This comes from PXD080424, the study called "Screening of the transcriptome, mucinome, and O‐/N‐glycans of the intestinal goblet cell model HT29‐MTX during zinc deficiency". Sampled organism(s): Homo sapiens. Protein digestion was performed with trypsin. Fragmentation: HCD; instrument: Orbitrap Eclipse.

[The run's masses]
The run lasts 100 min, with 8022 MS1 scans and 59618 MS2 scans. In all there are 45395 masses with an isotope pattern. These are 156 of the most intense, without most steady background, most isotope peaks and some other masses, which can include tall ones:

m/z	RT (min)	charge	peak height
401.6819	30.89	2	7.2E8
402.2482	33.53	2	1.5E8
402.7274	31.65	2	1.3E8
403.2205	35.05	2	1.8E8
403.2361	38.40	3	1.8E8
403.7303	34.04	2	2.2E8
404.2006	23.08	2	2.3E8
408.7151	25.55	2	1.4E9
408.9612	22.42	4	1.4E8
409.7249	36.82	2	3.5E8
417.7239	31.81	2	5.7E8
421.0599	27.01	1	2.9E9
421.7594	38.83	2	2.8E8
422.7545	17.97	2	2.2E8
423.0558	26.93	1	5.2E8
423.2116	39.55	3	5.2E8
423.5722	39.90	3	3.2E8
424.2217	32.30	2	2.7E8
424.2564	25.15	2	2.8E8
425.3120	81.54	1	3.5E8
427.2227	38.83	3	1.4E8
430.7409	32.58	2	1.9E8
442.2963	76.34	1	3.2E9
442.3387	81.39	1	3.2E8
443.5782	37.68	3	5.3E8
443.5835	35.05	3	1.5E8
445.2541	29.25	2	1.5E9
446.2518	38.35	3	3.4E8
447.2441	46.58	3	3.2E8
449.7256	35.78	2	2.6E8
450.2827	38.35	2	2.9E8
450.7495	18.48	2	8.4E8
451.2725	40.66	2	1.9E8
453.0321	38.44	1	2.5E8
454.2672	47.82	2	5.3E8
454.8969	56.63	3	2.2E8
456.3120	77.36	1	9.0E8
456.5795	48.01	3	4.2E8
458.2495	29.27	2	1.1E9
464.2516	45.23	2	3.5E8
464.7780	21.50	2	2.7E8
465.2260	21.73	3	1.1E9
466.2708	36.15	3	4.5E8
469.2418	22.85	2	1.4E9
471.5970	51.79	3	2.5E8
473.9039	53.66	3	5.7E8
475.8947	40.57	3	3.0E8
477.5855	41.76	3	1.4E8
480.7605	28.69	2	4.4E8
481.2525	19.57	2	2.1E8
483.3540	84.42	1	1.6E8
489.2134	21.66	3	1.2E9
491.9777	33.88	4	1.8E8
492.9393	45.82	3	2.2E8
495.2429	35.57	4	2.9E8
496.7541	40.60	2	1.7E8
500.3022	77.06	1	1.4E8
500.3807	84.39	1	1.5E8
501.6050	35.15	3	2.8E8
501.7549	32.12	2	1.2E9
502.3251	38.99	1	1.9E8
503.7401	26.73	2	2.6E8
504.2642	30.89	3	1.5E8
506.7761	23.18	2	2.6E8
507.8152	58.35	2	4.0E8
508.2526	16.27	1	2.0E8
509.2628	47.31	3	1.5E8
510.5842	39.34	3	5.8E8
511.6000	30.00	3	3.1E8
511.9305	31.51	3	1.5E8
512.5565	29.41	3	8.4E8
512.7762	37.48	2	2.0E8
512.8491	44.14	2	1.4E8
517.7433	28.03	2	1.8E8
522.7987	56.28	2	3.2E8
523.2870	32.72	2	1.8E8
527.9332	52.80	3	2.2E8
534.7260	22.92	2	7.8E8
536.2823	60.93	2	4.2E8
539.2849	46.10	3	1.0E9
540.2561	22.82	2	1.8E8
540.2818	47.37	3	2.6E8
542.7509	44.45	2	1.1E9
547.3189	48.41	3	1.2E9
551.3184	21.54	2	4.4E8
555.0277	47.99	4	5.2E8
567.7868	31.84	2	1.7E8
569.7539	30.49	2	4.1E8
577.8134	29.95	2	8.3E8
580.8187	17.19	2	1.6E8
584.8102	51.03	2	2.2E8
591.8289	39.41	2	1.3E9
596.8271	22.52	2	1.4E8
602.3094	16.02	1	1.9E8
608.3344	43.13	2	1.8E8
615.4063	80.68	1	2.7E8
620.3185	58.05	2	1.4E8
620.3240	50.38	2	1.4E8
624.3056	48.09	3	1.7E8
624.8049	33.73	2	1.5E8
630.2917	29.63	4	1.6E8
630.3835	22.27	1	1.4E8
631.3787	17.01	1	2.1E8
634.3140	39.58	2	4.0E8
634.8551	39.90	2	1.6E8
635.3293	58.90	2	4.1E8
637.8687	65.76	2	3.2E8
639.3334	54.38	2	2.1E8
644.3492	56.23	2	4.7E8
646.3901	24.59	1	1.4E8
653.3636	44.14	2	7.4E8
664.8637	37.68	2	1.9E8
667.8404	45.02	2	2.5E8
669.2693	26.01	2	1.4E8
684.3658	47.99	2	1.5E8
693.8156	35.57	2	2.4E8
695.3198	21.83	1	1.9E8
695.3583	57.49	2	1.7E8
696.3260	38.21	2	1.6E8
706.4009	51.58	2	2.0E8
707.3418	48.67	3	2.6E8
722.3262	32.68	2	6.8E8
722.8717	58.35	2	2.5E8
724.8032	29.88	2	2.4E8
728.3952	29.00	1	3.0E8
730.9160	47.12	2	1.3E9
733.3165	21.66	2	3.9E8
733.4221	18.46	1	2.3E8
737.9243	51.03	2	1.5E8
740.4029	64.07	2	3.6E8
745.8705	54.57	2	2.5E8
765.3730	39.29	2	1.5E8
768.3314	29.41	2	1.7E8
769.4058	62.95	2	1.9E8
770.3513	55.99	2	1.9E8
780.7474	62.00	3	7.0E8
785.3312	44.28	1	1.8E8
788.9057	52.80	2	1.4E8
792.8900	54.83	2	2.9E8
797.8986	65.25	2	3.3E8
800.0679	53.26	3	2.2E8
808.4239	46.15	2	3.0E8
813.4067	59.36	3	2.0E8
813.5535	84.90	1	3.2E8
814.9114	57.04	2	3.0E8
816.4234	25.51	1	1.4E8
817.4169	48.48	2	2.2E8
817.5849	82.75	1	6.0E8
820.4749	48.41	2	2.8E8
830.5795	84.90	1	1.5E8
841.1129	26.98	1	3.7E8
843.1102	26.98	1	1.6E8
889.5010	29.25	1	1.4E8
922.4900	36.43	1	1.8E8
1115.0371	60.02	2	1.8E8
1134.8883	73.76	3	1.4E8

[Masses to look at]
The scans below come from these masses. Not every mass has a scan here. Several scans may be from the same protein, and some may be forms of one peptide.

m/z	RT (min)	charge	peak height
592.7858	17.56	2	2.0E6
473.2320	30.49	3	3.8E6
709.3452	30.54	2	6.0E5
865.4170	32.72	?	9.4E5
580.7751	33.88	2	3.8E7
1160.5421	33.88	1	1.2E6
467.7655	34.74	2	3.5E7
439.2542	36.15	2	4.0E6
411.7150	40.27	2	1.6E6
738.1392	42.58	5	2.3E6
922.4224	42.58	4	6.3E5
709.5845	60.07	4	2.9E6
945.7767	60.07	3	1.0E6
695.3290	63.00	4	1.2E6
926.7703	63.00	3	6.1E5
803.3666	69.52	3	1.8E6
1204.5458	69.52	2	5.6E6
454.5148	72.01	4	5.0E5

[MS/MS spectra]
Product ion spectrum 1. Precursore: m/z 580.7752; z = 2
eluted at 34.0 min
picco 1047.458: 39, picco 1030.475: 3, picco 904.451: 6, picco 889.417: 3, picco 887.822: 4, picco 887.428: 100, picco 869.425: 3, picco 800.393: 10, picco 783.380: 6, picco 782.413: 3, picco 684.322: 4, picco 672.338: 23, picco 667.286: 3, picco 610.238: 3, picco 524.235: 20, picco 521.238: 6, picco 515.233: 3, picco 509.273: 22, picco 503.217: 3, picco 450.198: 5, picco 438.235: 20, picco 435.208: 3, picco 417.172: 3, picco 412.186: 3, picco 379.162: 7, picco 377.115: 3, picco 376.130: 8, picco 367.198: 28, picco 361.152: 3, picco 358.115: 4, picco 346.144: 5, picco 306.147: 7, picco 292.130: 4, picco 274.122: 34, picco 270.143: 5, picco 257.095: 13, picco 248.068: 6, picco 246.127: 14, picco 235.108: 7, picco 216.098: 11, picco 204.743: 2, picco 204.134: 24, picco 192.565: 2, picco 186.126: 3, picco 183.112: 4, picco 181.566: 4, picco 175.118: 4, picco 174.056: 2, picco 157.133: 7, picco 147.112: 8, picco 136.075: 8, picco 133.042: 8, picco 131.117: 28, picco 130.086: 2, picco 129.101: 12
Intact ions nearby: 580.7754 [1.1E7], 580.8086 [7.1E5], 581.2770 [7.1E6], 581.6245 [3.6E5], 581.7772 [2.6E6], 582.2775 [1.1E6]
Peptide: IC(cam)SQYAAYGK
P(correct): 99%
Matched peaks: y8 (887.428); y9 (1047.458); b2 (274.122); y3 (367.198); y2 (204.134); y6 (672.338); y5 (509.273); y9^2+ (524.235); y4 (438.235); a2 (246.127); y1-18 (129.101); SQ internal (216.098); y7 (800.393); C(cam) immonium (133.042); y1 (147.112); C(cam)SQ internal (376.130); Y immonium (136.075); YAA internal (306.147); SQY internal (379.162); YA internal (235.108); C(cam)S internal (248.068); SQYA internal (450.198); QY internal (292.130); b3 (361.152); y8-18 (869.425); y9-18^2+ (515.233); y8-18^2+ (435.208); y1-17 (130.086)

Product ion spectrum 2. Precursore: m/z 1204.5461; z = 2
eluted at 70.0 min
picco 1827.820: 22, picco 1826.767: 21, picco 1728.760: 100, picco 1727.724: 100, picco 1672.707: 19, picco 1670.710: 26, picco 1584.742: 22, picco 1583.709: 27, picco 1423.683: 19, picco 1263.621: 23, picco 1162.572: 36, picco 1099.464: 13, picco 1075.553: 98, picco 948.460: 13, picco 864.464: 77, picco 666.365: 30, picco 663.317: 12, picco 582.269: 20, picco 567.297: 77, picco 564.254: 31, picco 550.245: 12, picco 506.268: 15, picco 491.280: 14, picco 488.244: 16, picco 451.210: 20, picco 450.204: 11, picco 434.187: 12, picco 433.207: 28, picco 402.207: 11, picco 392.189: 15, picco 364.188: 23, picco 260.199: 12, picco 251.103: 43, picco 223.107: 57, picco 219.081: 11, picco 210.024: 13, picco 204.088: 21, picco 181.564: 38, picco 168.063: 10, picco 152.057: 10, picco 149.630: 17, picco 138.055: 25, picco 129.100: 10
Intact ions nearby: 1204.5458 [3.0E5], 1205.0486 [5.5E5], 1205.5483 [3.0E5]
Peptide: SYLSMVGSC(cam)C(cam)TSPNPTVC(cam)FLK
P(correct): 99%
Matched peaks: y15 (1727.724); y9 (1075.553); y4 (567.297); y7 (864.464); a2 (223.107); b2 (251.103); y10 (1162.572); b5-18 (564.254); y5 (666.365); b4-18 (433.207); y13 (1583.709); y14 (1670.710); b3 (364.188); y11 (1263.621); b4 (451.210); b5 (582.269); y12 (1423.683); y2 (260.199); b6-18 (663.317); SM internal (219.081)

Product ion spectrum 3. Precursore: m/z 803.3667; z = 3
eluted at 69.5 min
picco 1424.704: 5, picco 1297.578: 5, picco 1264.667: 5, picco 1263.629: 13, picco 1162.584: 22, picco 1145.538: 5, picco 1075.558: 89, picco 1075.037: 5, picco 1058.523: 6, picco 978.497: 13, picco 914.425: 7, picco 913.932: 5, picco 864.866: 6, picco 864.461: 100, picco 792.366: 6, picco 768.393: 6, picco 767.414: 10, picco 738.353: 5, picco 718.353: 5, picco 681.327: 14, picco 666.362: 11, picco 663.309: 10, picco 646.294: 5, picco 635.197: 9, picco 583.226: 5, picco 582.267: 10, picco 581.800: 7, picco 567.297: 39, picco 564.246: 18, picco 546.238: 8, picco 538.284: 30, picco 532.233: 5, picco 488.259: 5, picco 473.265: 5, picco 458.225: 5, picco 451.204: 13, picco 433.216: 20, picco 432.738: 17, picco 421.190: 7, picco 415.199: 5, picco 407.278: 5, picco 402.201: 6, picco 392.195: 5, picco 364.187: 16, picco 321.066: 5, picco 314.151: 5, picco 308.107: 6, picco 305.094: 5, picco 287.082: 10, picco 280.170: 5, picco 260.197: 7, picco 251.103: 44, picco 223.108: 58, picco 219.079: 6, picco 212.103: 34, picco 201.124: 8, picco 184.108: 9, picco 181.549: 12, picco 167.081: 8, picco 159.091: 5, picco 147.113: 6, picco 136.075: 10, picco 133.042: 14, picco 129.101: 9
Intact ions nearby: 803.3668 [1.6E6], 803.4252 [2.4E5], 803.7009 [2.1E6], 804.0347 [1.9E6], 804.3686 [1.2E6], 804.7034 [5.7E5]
Same neutral mass as scan 2, in a different charge state and at about the same time. Shared peaks include that scan's b5, y2, y4, y5, y7, y9, y10 and y11.
Peptide: SYLSMVGSC(cam)C(cam)TSPNPTVC(cam)FLK
P(correct): 99%
Matched peaks: y7 (864.461); y9 (1075.558); a2 (223.108); b2 (251.103); y4 (567.297); PN internal (212.103); y9^2+ (538.284); y10 (1162.584); b4-18 (433.216); b5-18 (564.246); y7^2+ (432.738); b3 (364.187); C(cam) immonium (133.042); b6 (681.327); y8 (978.497); y11 (1263.629); y5 (666.362); b5 (582.267); Y immonium (136.075); y6 (767.414); GSC(cam)-18 internal (287.082); b6-18 (663.309); PN-28 internal (184.108); y1-18 (129.101); LS internal (201.124); y10^2+ (581.800); y2 (260.197); C(cam)FL internal (421.190); y16^2+ isotope (914.425); SM internal (219.079); y1 (147.113); y13^2+ (792.366); y9-17 (1058.523); C(cam)F internal (308.107); b7 (738.353); GSC(cam) internal (305.094); y16^2+ (913.932); C(cam)C(cam) internal (321.066)

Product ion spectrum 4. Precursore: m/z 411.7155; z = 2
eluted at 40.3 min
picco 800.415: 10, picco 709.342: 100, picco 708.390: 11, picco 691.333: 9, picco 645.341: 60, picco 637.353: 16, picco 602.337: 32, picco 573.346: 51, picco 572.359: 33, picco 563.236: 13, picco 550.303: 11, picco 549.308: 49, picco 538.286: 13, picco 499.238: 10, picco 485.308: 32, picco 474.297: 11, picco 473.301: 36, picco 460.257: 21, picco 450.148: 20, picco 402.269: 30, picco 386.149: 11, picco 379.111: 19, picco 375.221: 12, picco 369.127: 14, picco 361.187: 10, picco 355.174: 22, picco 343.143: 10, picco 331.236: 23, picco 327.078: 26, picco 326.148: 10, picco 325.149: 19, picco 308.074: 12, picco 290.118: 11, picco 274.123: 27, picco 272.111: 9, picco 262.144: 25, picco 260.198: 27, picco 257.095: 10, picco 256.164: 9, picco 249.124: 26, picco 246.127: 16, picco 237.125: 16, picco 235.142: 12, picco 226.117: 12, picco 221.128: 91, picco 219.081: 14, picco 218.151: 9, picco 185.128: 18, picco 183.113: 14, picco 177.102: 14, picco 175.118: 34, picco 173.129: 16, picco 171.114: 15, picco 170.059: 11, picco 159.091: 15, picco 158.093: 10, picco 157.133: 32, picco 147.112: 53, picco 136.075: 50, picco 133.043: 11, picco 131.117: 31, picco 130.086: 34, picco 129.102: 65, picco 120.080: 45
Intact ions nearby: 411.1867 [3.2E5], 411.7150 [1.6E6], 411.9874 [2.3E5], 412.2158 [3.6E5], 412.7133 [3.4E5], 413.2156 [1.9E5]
Peptide: LC(cam)M(ox)AALK
P(correct): 99%
Matched peaks: y6 (709.342); y1-18 (129.102); y6-64 (645.341); y1 (147.112); y5 (549.308); y1-17 (130.086); y5-64 (485.308); y4 (402.269); b2 (274.123); y2 (260.198); y3 (331.236); y6^2+ (355.174); C(cam)M(ox)AA internal (450.148); C(cam)M(ox)A internal (379.111); a2 (246.127); b5 (563.236); C(cam) immonium (133.043); M(ox)AA internal (290.118); b5-64 (499.238)

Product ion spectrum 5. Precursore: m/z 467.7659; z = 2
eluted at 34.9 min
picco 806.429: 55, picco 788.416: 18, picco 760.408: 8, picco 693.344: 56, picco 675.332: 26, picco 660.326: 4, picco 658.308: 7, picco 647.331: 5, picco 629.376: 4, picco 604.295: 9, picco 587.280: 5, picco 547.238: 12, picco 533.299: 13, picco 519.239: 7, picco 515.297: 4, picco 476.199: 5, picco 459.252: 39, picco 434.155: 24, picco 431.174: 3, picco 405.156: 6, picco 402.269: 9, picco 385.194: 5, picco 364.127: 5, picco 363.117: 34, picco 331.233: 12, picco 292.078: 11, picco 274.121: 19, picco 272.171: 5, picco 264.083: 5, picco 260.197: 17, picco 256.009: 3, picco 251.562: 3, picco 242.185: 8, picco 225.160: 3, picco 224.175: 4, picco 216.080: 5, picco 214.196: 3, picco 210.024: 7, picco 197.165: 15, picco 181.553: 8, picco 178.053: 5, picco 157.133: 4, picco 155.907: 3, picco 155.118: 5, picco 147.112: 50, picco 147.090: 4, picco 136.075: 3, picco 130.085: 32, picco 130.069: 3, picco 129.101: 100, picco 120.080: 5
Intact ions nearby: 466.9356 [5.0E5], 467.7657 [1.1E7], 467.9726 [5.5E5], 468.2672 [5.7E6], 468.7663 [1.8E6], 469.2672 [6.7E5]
Relative to scan 4, this peptide measures about 112.10 Da heavier. Recurring here: scan 4's y1, y2, y3 and y4. Moved by the same mass: that scan's b5 to 675.332 (b6 here).
Peptide: KLC(cam)MAALK
P(correct): 99%
Matched peaks: y1-18 (129.101); y6 (693.344); y7 (806.429); y1 (147.112); parent-17^2+ (459.252); C(cam)MA internal (363.117); y1-17 (130.085); b6 (675.332); C(cam)MAA internal (434.155); LC(cam) internal (274.121); b7 (788.416); y2 (260.197); y3 (331.233); C(cam)M internal (292.078); b5 (604.295); y4 (402.269); b2 (242.185); b6-17 (658.308); C(cam)M-28 internal (264.083); LC(cam)MA internal (476.199); b3-17 (385.194); b2-18 (224.175); b2-17 (225.160)

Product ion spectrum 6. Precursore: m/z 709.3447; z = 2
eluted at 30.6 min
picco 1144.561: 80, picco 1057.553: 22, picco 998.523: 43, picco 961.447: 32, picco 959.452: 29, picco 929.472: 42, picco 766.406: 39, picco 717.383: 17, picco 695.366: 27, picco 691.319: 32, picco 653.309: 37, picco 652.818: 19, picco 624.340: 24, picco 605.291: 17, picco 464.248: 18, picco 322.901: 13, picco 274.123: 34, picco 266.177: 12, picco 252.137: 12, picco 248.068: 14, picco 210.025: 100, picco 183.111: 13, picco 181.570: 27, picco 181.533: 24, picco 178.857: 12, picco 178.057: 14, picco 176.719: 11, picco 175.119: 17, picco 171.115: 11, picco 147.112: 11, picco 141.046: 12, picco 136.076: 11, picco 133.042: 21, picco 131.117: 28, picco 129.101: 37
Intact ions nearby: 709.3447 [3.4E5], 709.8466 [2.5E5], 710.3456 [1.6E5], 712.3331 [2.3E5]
Relative to scan 1, the neutral mass is about 257.14 Da heavier. The peaks in common include that scan's b2 and y1. Moved by the same mass: that scan's y3 to 624.340 (y5 here), y4 to 695.366 (y6 here), y5 to 766.406 (y7 here), y6 to 929.472 (y8 here), y8 to 1144.561 (y10 here).
Peptide: IC(cam)SQYAAYGKEK
P(correct): 99%
Matched peaks: y10 (1144.561); y8 (929.472); y7 (766.406); y1-18 (129.101); b2 (274.123); y6 (695.366); y5 (624.340); C(cam) immonium (133.042); Y immonium (136.076); y1 (147.112)

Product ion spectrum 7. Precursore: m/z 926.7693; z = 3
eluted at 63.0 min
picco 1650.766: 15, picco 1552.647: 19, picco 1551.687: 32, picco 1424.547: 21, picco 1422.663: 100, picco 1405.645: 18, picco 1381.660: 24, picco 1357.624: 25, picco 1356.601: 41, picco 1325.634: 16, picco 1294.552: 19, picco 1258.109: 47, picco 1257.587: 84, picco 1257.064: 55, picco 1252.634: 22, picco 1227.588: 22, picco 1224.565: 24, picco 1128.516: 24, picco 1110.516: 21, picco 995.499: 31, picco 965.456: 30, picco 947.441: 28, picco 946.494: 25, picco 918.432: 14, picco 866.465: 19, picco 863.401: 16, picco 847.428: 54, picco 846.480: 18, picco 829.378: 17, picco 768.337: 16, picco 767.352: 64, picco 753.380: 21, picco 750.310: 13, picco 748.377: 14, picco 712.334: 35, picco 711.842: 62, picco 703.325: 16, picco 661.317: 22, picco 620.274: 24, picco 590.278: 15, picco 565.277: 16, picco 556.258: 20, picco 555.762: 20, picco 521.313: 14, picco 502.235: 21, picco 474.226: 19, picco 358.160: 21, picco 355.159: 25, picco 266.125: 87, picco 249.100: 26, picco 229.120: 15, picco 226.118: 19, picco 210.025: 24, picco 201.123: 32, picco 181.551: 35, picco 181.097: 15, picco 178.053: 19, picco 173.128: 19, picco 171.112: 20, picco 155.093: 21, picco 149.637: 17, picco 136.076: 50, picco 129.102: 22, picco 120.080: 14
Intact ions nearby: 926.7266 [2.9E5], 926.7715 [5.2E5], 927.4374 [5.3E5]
Peptide: HQPQEFPTYVEPTNDEICEAFRK
P(correct): 99%
Matched peaks: y12 (1422.663); b2 (266.125); b6 (767.352); y12^2+ (711.842); y21^2+ (1257.064); Y immonium (136.076); b11 (1356.601); y13 (1551.687); VE-28 internal (201.123); y8 (995.499); b8 (965.456); b8-18 (947.441); b2-17 (249.100); PQE internal (355.159); b5 (620.274); b9 (1128.516); y10 (1224.565); b10 (1227.588); y1-18 (129.102); y6 (753.380); y9 (1110.516); DEI internal (358.160); y9^2+ (555.762); b8-18^2+ (474.226); QP internal (226.118); y7 (866.465); y12-17 (1405.645); y11 (1325.634); y12-17^2+ (703.325); PTYVE internal (590.278); y14 (1650.766); VE internal (229.120); y4 (521.313); F immonium (120.080); b6-17 (750.310)

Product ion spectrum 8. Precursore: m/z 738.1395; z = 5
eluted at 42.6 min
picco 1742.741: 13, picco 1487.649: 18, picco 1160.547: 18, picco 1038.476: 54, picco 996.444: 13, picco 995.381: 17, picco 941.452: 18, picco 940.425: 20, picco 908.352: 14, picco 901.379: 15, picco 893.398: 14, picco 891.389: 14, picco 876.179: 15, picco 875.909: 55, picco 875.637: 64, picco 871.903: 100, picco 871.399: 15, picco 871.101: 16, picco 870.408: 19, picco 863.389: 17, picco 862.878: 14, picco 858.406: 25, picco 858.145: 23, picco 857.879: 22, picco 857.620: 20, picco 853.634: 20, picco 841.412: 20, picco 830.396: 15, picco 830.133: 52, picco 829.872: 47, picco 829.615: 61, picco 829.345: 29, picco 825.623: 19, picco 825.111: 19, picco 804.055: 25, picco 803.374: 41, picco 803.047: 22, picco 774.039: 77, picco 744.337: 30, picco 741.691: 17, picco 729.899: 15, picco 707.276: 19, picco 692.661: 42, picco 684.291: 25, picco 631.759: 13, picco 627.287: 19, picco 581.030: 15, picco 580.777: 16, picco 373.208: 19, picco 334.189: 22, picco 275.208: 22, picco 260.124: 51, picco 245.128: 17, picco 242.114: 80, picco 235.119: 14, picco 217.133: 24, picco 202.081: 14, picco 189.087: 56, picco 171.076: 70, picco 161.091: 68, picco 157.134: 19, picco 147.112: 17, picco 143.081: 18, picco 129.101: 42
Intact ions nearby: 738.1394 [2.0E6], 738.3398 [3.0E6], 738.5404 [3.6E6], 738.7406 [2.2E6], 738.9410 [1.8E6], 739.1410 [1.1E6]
Peptide: TSALSDKSC(cam)ESNSPFPVHPGTPEC(cam)C(cam)THEGLEKK
P(correct): 90%
Matched peaks: y15^2+ (871.903); b3-18 (242.114); y20^3+ (774.039); b2-18 (171.076); a2 (161.091); b2 (189.087); b3 (260.124); y18^3+ (692.661); y1-18 (129.101); y12^2+ (744.337); b13^2+ (684.291); PF-28 internal (217.133); y2 (275.208); PVH internal (334.189); y21^3+ (803.047); y16^2+ (940.425); y16^3+ (627.287); b4 (373.208); y20^2+ (1160.547); y12 (1487.649); y1 (147.112); y19^3+ (741.691); y15-17^2+ (863.389); PF internal (245.128); SN internal (202.081); HP internal (235.119)

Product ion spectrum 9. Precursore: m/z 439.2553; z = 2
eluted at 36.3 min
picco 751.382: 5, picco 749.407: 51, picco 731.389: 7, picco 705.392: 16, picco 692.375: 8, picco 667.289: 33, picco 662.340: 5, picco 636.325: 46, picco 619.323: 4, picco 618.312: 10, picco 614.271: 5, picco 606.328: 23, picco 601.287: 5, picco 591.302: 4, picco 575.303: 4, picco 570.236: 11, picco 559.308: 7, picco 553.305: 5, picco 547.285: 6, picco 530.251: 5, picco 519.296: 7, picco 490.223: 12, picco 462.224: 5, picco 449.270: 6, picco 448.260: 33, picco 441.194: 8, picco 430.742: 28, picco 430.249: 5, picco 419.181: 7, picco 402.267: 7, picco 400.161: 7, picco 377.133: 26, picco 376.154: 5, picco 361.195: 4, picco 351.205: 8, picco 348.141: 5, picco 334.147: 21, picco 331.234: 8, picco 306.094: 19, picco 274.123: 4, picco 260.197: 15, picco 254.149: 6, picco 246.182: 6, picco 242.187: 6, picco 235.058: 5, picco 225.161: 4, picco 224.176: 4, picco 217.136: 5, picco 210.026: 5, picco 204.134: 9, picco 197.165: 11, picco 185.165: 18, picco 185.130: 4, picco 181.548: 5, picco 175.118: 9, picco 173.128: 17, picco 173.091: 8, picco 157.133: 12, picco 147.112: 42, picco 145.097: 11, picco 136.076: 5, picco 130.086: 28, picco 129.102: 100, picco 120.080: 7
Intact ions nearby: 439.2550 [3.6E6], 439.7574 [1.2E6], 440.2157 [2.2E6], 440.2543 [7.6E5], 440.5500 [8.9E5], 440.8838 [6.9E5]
Relative to scan 5, the neutral mass is about 57.02 Da lighter. Recurring here: scan 5's b2, y1, y2, y3 and y4. Shifted by that mass: that scan's b6 to 618.312, b7 to 731.389, y6 to 636.325, y7 to 749.407.
Peptide: KLCMAALK
P(correct): 99%
Matched peaks: y1-18 (129.102); y7 (749.407); y6 (636.325); y1 (147.112); y1-17 (130.086); parent-17^2+ (430.742); CMAA internal (377.133); CMA internal (306.094); y2 (260.197); b6 (618.312); y3 (331.234); b7 (731.389); LCMA internal (419.181); y4 (402.267); b2 (242.187); b5-17 (530.251); parent-18^2+ (430.249); LCM internal (348.141); b6-17 (601.287); MAA internal (274.123); b2-18 (224.176); b2-17 (225.161)

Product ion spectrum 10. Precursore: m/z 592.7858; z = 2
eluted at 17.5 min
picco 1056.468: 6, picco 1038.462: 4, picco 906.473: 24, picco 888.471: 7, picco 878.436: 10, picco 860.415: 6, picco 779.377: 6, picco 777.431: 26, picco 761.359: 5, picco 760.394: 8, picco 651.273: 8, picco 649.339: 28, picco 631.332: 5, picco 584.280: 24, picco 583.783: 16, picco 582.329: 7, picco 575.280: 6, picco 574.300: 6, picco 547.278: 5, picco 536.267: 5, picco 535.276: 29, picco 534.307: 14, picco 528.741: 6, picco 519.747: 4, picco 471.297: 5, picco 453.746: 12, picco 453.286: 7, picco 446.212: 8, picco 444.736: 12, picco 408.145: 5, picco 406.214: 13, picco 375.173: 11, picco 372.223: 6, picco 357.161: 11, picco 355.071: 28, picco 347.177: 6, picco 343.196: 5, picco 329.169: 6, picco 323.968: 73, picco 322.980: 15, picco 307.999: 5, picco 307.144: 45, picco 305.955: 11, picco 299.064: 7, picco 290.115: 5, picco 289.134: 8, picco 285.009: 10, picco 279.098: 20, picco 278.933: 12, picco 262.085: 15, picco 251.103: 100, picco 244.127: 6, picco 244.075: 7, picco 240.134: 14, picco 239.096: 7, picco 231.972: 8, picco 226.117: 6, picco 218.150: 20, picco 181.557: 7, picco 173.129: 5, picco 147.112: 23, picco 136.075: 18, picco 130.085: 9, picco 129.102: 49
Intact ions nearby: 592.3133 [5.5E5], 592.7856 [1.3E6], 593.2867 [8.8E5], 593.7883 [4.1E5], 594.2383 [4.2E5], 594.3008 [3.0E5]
Peptide: DYEKDKVC(cam)K
P(correct): 99%
Matched peaks: a2 (251.103); y1-18 (129.102); y2 (307.144); y8^2+ (535.276); y5 (649.339); y6 (777.431); parent-17^2+ (584.280); y7 (906.473); y1 (147.112); b2 (279.098); Y immonium (136.075); parent-18^2+ (583.783); y4 (534.307); y3 (406.214); y7-18^2+ (444.736); y7^2+ (453.746); b7 (878.436); y1-17 (130.085); b5 (651.273); y2-18 (289.134); y6-17 (760.394); y7-18 (888.471); b6 (779.377); b7-18 (860.415); y5-18 (631.332); y2-17 (290.115); KDKV internal (471.297); b6-18 (761.359); b3 (408.145); b8 (1038.462)

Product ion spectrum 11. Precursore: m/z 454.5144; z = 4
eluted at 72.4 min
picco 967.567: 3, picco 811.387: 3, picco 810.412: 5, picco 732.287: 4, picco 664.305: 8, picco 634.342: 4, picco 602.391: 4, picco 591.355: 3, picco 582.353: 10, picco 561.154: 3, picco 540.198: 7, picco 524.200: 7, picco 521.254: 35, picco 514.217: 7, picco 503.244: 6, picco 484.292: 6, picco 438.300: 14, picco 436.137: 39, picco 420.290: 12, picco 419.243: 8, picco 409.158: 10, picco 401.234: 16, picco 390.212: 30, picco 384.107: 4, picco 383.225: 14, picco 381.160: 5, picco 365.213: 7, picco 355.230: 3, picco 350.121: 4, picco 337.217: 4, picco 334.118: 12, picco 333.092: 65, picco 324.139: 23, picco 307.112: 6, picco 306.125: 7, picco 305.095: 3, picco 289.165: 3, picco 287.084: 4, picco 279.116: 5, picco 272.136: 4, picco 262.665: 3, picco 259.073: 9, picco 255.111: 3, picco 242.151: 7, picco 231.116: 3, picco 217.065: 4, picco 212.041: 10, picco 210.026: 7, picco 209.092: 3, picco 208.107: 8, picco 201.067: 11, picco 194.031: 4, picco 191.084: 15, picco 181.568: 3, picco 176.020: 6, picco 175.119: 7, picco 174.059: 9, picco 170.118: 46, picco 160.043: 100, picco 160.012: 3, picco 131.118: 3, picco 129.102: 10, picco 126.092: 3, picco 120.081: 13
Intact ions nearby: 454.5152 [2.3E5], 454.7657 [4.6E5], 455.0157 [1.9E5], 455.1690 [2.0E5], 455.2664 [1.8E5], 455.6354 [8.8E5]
Peptide: LQLKHFSLLTIMTNR
P(correct): 99%
Matched peaks: y4 (521.254); y3 (390.212); F immonium (120.081); b10-18^2+ (582.353); b7-17^2+ (419.243); b2 (242.151); y1 (175.119); b8^2+ (484.292); y4-18 (503.244); y2-17 (272.136); b3-18 (337.217); y5 (634.342); b10^2+ (591.355); b3 (355.230); y2 (289.165); b8 (967.567)

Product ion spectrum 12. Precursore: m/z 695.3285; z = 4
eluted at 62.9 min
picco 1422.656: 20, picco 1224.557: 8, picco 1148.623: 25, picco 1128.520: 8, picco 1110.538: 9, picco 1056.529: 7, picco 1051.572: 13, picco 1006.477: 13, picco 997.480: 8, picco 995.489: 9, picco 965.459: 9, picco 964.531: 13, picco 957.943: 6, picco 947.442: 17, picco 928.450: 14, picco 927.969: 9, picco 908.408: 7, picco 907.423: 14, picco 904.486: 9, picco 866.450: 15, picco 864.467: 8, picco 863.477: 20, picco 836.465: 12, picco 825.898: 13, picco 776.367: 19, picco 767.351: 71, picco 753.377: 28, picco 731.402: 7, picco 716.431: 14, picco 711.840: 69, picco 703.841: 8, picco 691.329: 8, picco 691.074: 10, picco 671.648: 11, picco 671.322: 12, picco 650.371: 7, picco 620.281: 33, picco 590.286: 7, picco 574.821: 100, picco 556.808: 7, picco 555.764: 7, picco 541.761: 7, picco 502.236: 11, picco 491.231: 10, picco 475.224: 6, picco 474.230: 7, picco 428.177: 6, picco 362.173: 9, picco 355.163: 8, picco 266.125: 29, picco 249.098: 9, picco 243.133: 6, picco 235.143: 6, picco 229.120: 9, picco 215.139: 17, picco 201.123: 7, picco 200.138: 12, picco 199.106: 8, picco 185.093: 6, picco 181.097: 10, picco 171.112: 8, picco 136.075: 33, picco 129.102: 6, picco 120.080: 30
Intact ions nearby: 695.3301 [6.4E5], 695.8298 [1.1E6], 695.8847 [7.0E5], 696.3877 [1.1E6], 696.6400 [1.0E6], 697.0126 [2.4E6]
Same neutral mass as scan 7, in a different charge state and at about the same time. The peaks in common include that scan's y6, y7, y8, y9, y9^2+, y10, y12 and y12^2+.
Peptide: HQPQEFPTYVEPTNDEICEAFRK
P(correct): 99%
Matched peaks: b6 (767.351); y12^2+ (711.840); Y immonium (136.075); b5 (620.281); F immonium (120.080); b2 (266.125); y6 (753.377); y12 (1422.656); y13^2+ (776.367); EI-28 internal (215.139); b8-18 (947.442); y7 (866.450); y15^2+ (907.423); y14^2+ (825.898); y17^2+ (1006.477); y17^3+ (671.322); b4 (491.231); parent-17^4+ (691.074); PT-18 internal (181.097); b8 (965.459); y9 (1110.538); y8 (995.489); b2-17 (249.098); VE internal (229.120); PTY internal (362.173); PT internal (199.106); b9 (1128.520); parent-17^4+ isotope (691.329); PT-28 internal (171.112); y10 (1224.557); PQE internal (355.163); y17-18^2+ (997.480); y5 (650.371); PTYVE internal (590.286); b8-18^2+ (474.230); y9^2+ (555.764); VE-28 internal (201.123); EFPT internal (475.224); y16^2+ (957.943); y1-18 (129.102); EI internal (243.133); PTND internal (428.177)

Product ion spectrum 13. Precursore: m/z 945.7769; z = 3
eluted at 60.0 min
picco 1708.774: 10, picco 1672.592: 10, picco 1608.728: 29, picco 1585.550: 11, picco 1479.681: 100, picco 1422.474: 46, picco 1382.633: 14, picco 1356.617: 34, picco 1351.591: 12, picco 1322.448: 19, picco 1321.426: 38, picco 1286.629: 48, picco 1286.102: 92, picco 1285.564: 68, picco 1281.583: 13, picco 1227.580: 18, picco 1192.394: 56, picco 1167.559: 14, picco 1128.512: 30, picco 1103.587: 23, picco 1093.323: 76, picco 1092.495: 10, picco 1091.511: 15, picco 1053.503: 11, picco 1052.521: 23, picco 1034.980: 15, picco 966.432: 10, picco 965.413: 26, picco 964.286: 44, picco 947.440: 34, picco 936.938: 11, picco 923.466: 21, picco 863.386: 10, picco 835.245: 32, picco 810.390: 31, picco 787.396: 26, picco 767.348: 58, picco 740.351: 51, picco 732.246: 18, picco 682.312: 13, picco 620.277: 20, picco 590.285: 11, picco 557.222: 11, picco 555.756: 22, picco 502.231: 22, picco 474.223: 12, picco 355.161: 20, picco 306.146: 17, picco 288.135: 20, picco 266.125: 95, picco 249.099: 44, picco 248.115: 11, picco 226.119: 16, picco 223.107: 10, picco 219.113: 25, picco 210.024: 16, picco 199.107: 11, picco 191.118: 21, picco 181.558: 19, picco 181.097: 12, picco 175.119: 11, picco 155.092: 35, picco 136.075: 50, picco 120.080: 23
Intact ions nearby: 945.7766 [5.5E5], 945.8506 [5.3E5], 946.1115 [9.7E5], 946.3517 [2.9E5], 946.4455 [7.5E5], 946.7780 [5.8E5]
Compared with scan 7, this peptide measures about 57.02 Da heavier. Shared peaks include scan 7's b2, b5, b6, b9, b10 and b11. Shifted by that mass: scan 7's y6 to 810.390, y8 to 1052.521, y9 to 1167.559, y10 to 1281.583, y11 to 1382.633.
Peptide: HQPQEFPTYVEPTNDEIC(cam)EAFRK
P(correct): 99%
Matched peaks: y12 (1479.681); b2 (266.125); b6 (767.348); y12^2+ (740.351); Y immonium (136.075); b2-17 (249.099); b11 (1356.617); b8-18 (947.440); y6 (810.390); b9 (1128.512); y13 (1608.728); AF internal (219.113); y8 (1052.521); F immonium (120.080); PQEF internal (502.231); b9-18^2+ (555.756); AF-28 internal (191.118); y7 (923.466); PQE internal (355.161); b5 (620.277); b10 (1227.580); QP internal (226.119); y17^2+ (1034.980); y11 (1382.633); y9 (1167.559); y10 (1281.583); b8-18^2+ (474.223); PT-18 internal (181.097); PT internal (199.107); PTNDE internal (557.222); b2-18 (248.115)

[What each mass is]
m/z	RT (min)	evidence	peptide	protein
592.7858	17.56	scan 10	DYEKDKVC(cam)K	GC of Bos taurus, a contaminant
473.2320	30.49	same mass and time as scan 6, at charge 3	IC(cam)SQYAAYGKEK	GC of Bos taurus, a contaminant
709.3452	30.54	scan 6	IC(cam)SQYAAYGKEK	GC of Bos taurus, a contaminant
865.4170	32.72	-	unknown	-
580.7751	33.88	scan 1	IC(cam)SQYAAYGK	GC of Bos taurus, a contaminant
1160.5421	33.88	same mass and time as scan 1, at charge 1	IC(cam)SQYAAYGK	GC of Bos taurus, a contaminant
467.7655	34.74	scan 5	KLC(cam)MAALK	GC of Bos taurus, a contaminant
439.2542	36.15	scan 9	KLCMAALK	GC of Bos taurus, a contaminant
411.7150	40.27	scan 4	LC(cam)M(ox)AALK	GC of Bos taurus, a contaminant
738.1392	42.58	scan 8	TSALSDKSC(cam)ESNSPFPVHPGTPEC(cam)C(cam)THEGLEKK	GC of Bos taurus, a contaminant
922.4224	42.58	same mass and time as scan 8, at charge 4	TSALSDKSC(cam)ESNSPFPVHPGTPEC(cam)C(cam)THEGLEKK	GC of Bos taurus, a contaminant
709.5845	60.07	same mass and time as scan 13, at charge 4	HQPQEFPTYVEPTNDEIC(cam)EAFRK	GC of Bos taurus, a contaminant
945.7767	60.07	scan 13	HQPQEFPTYVEPTNDEIC(cam)EAFRK	GC of Bos taurus, a contaminant
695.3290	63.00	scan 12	HQPQEFPTYVEPTNDEICEAFRK	GC of Bos taurus, a contaminant
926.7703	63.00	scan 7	HQPQEFPTYVEPTNDEICEAFRK	GC of Bos taurus, a contaminant
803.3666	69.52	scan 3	SYLSMVGSC(cam)C(cam)TSPNPTVC(cam)FLK	GC of Bos taurus, a contaminant
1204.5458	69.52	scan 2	SYLSMVGSC(cam)C(cam)TSPNPTVC(cam)FLK	GC of Bos taurus, a contaminant
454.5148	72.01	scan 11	LQLKHFSLLTIMTNR	GC of Bos taurus, a contaminant

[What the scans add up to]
- Scans 1, 2, 3, 4, 5, 6, 7, 8, 9, 10, 11, 12 and 13: 9 peptides of Vitamin D-binding protein (GC, Q3MHN5, Bos taurus), a common contaminant. These scans cover residues 22-30, 88-150, 181-201 and 204-230 of its 474 residues.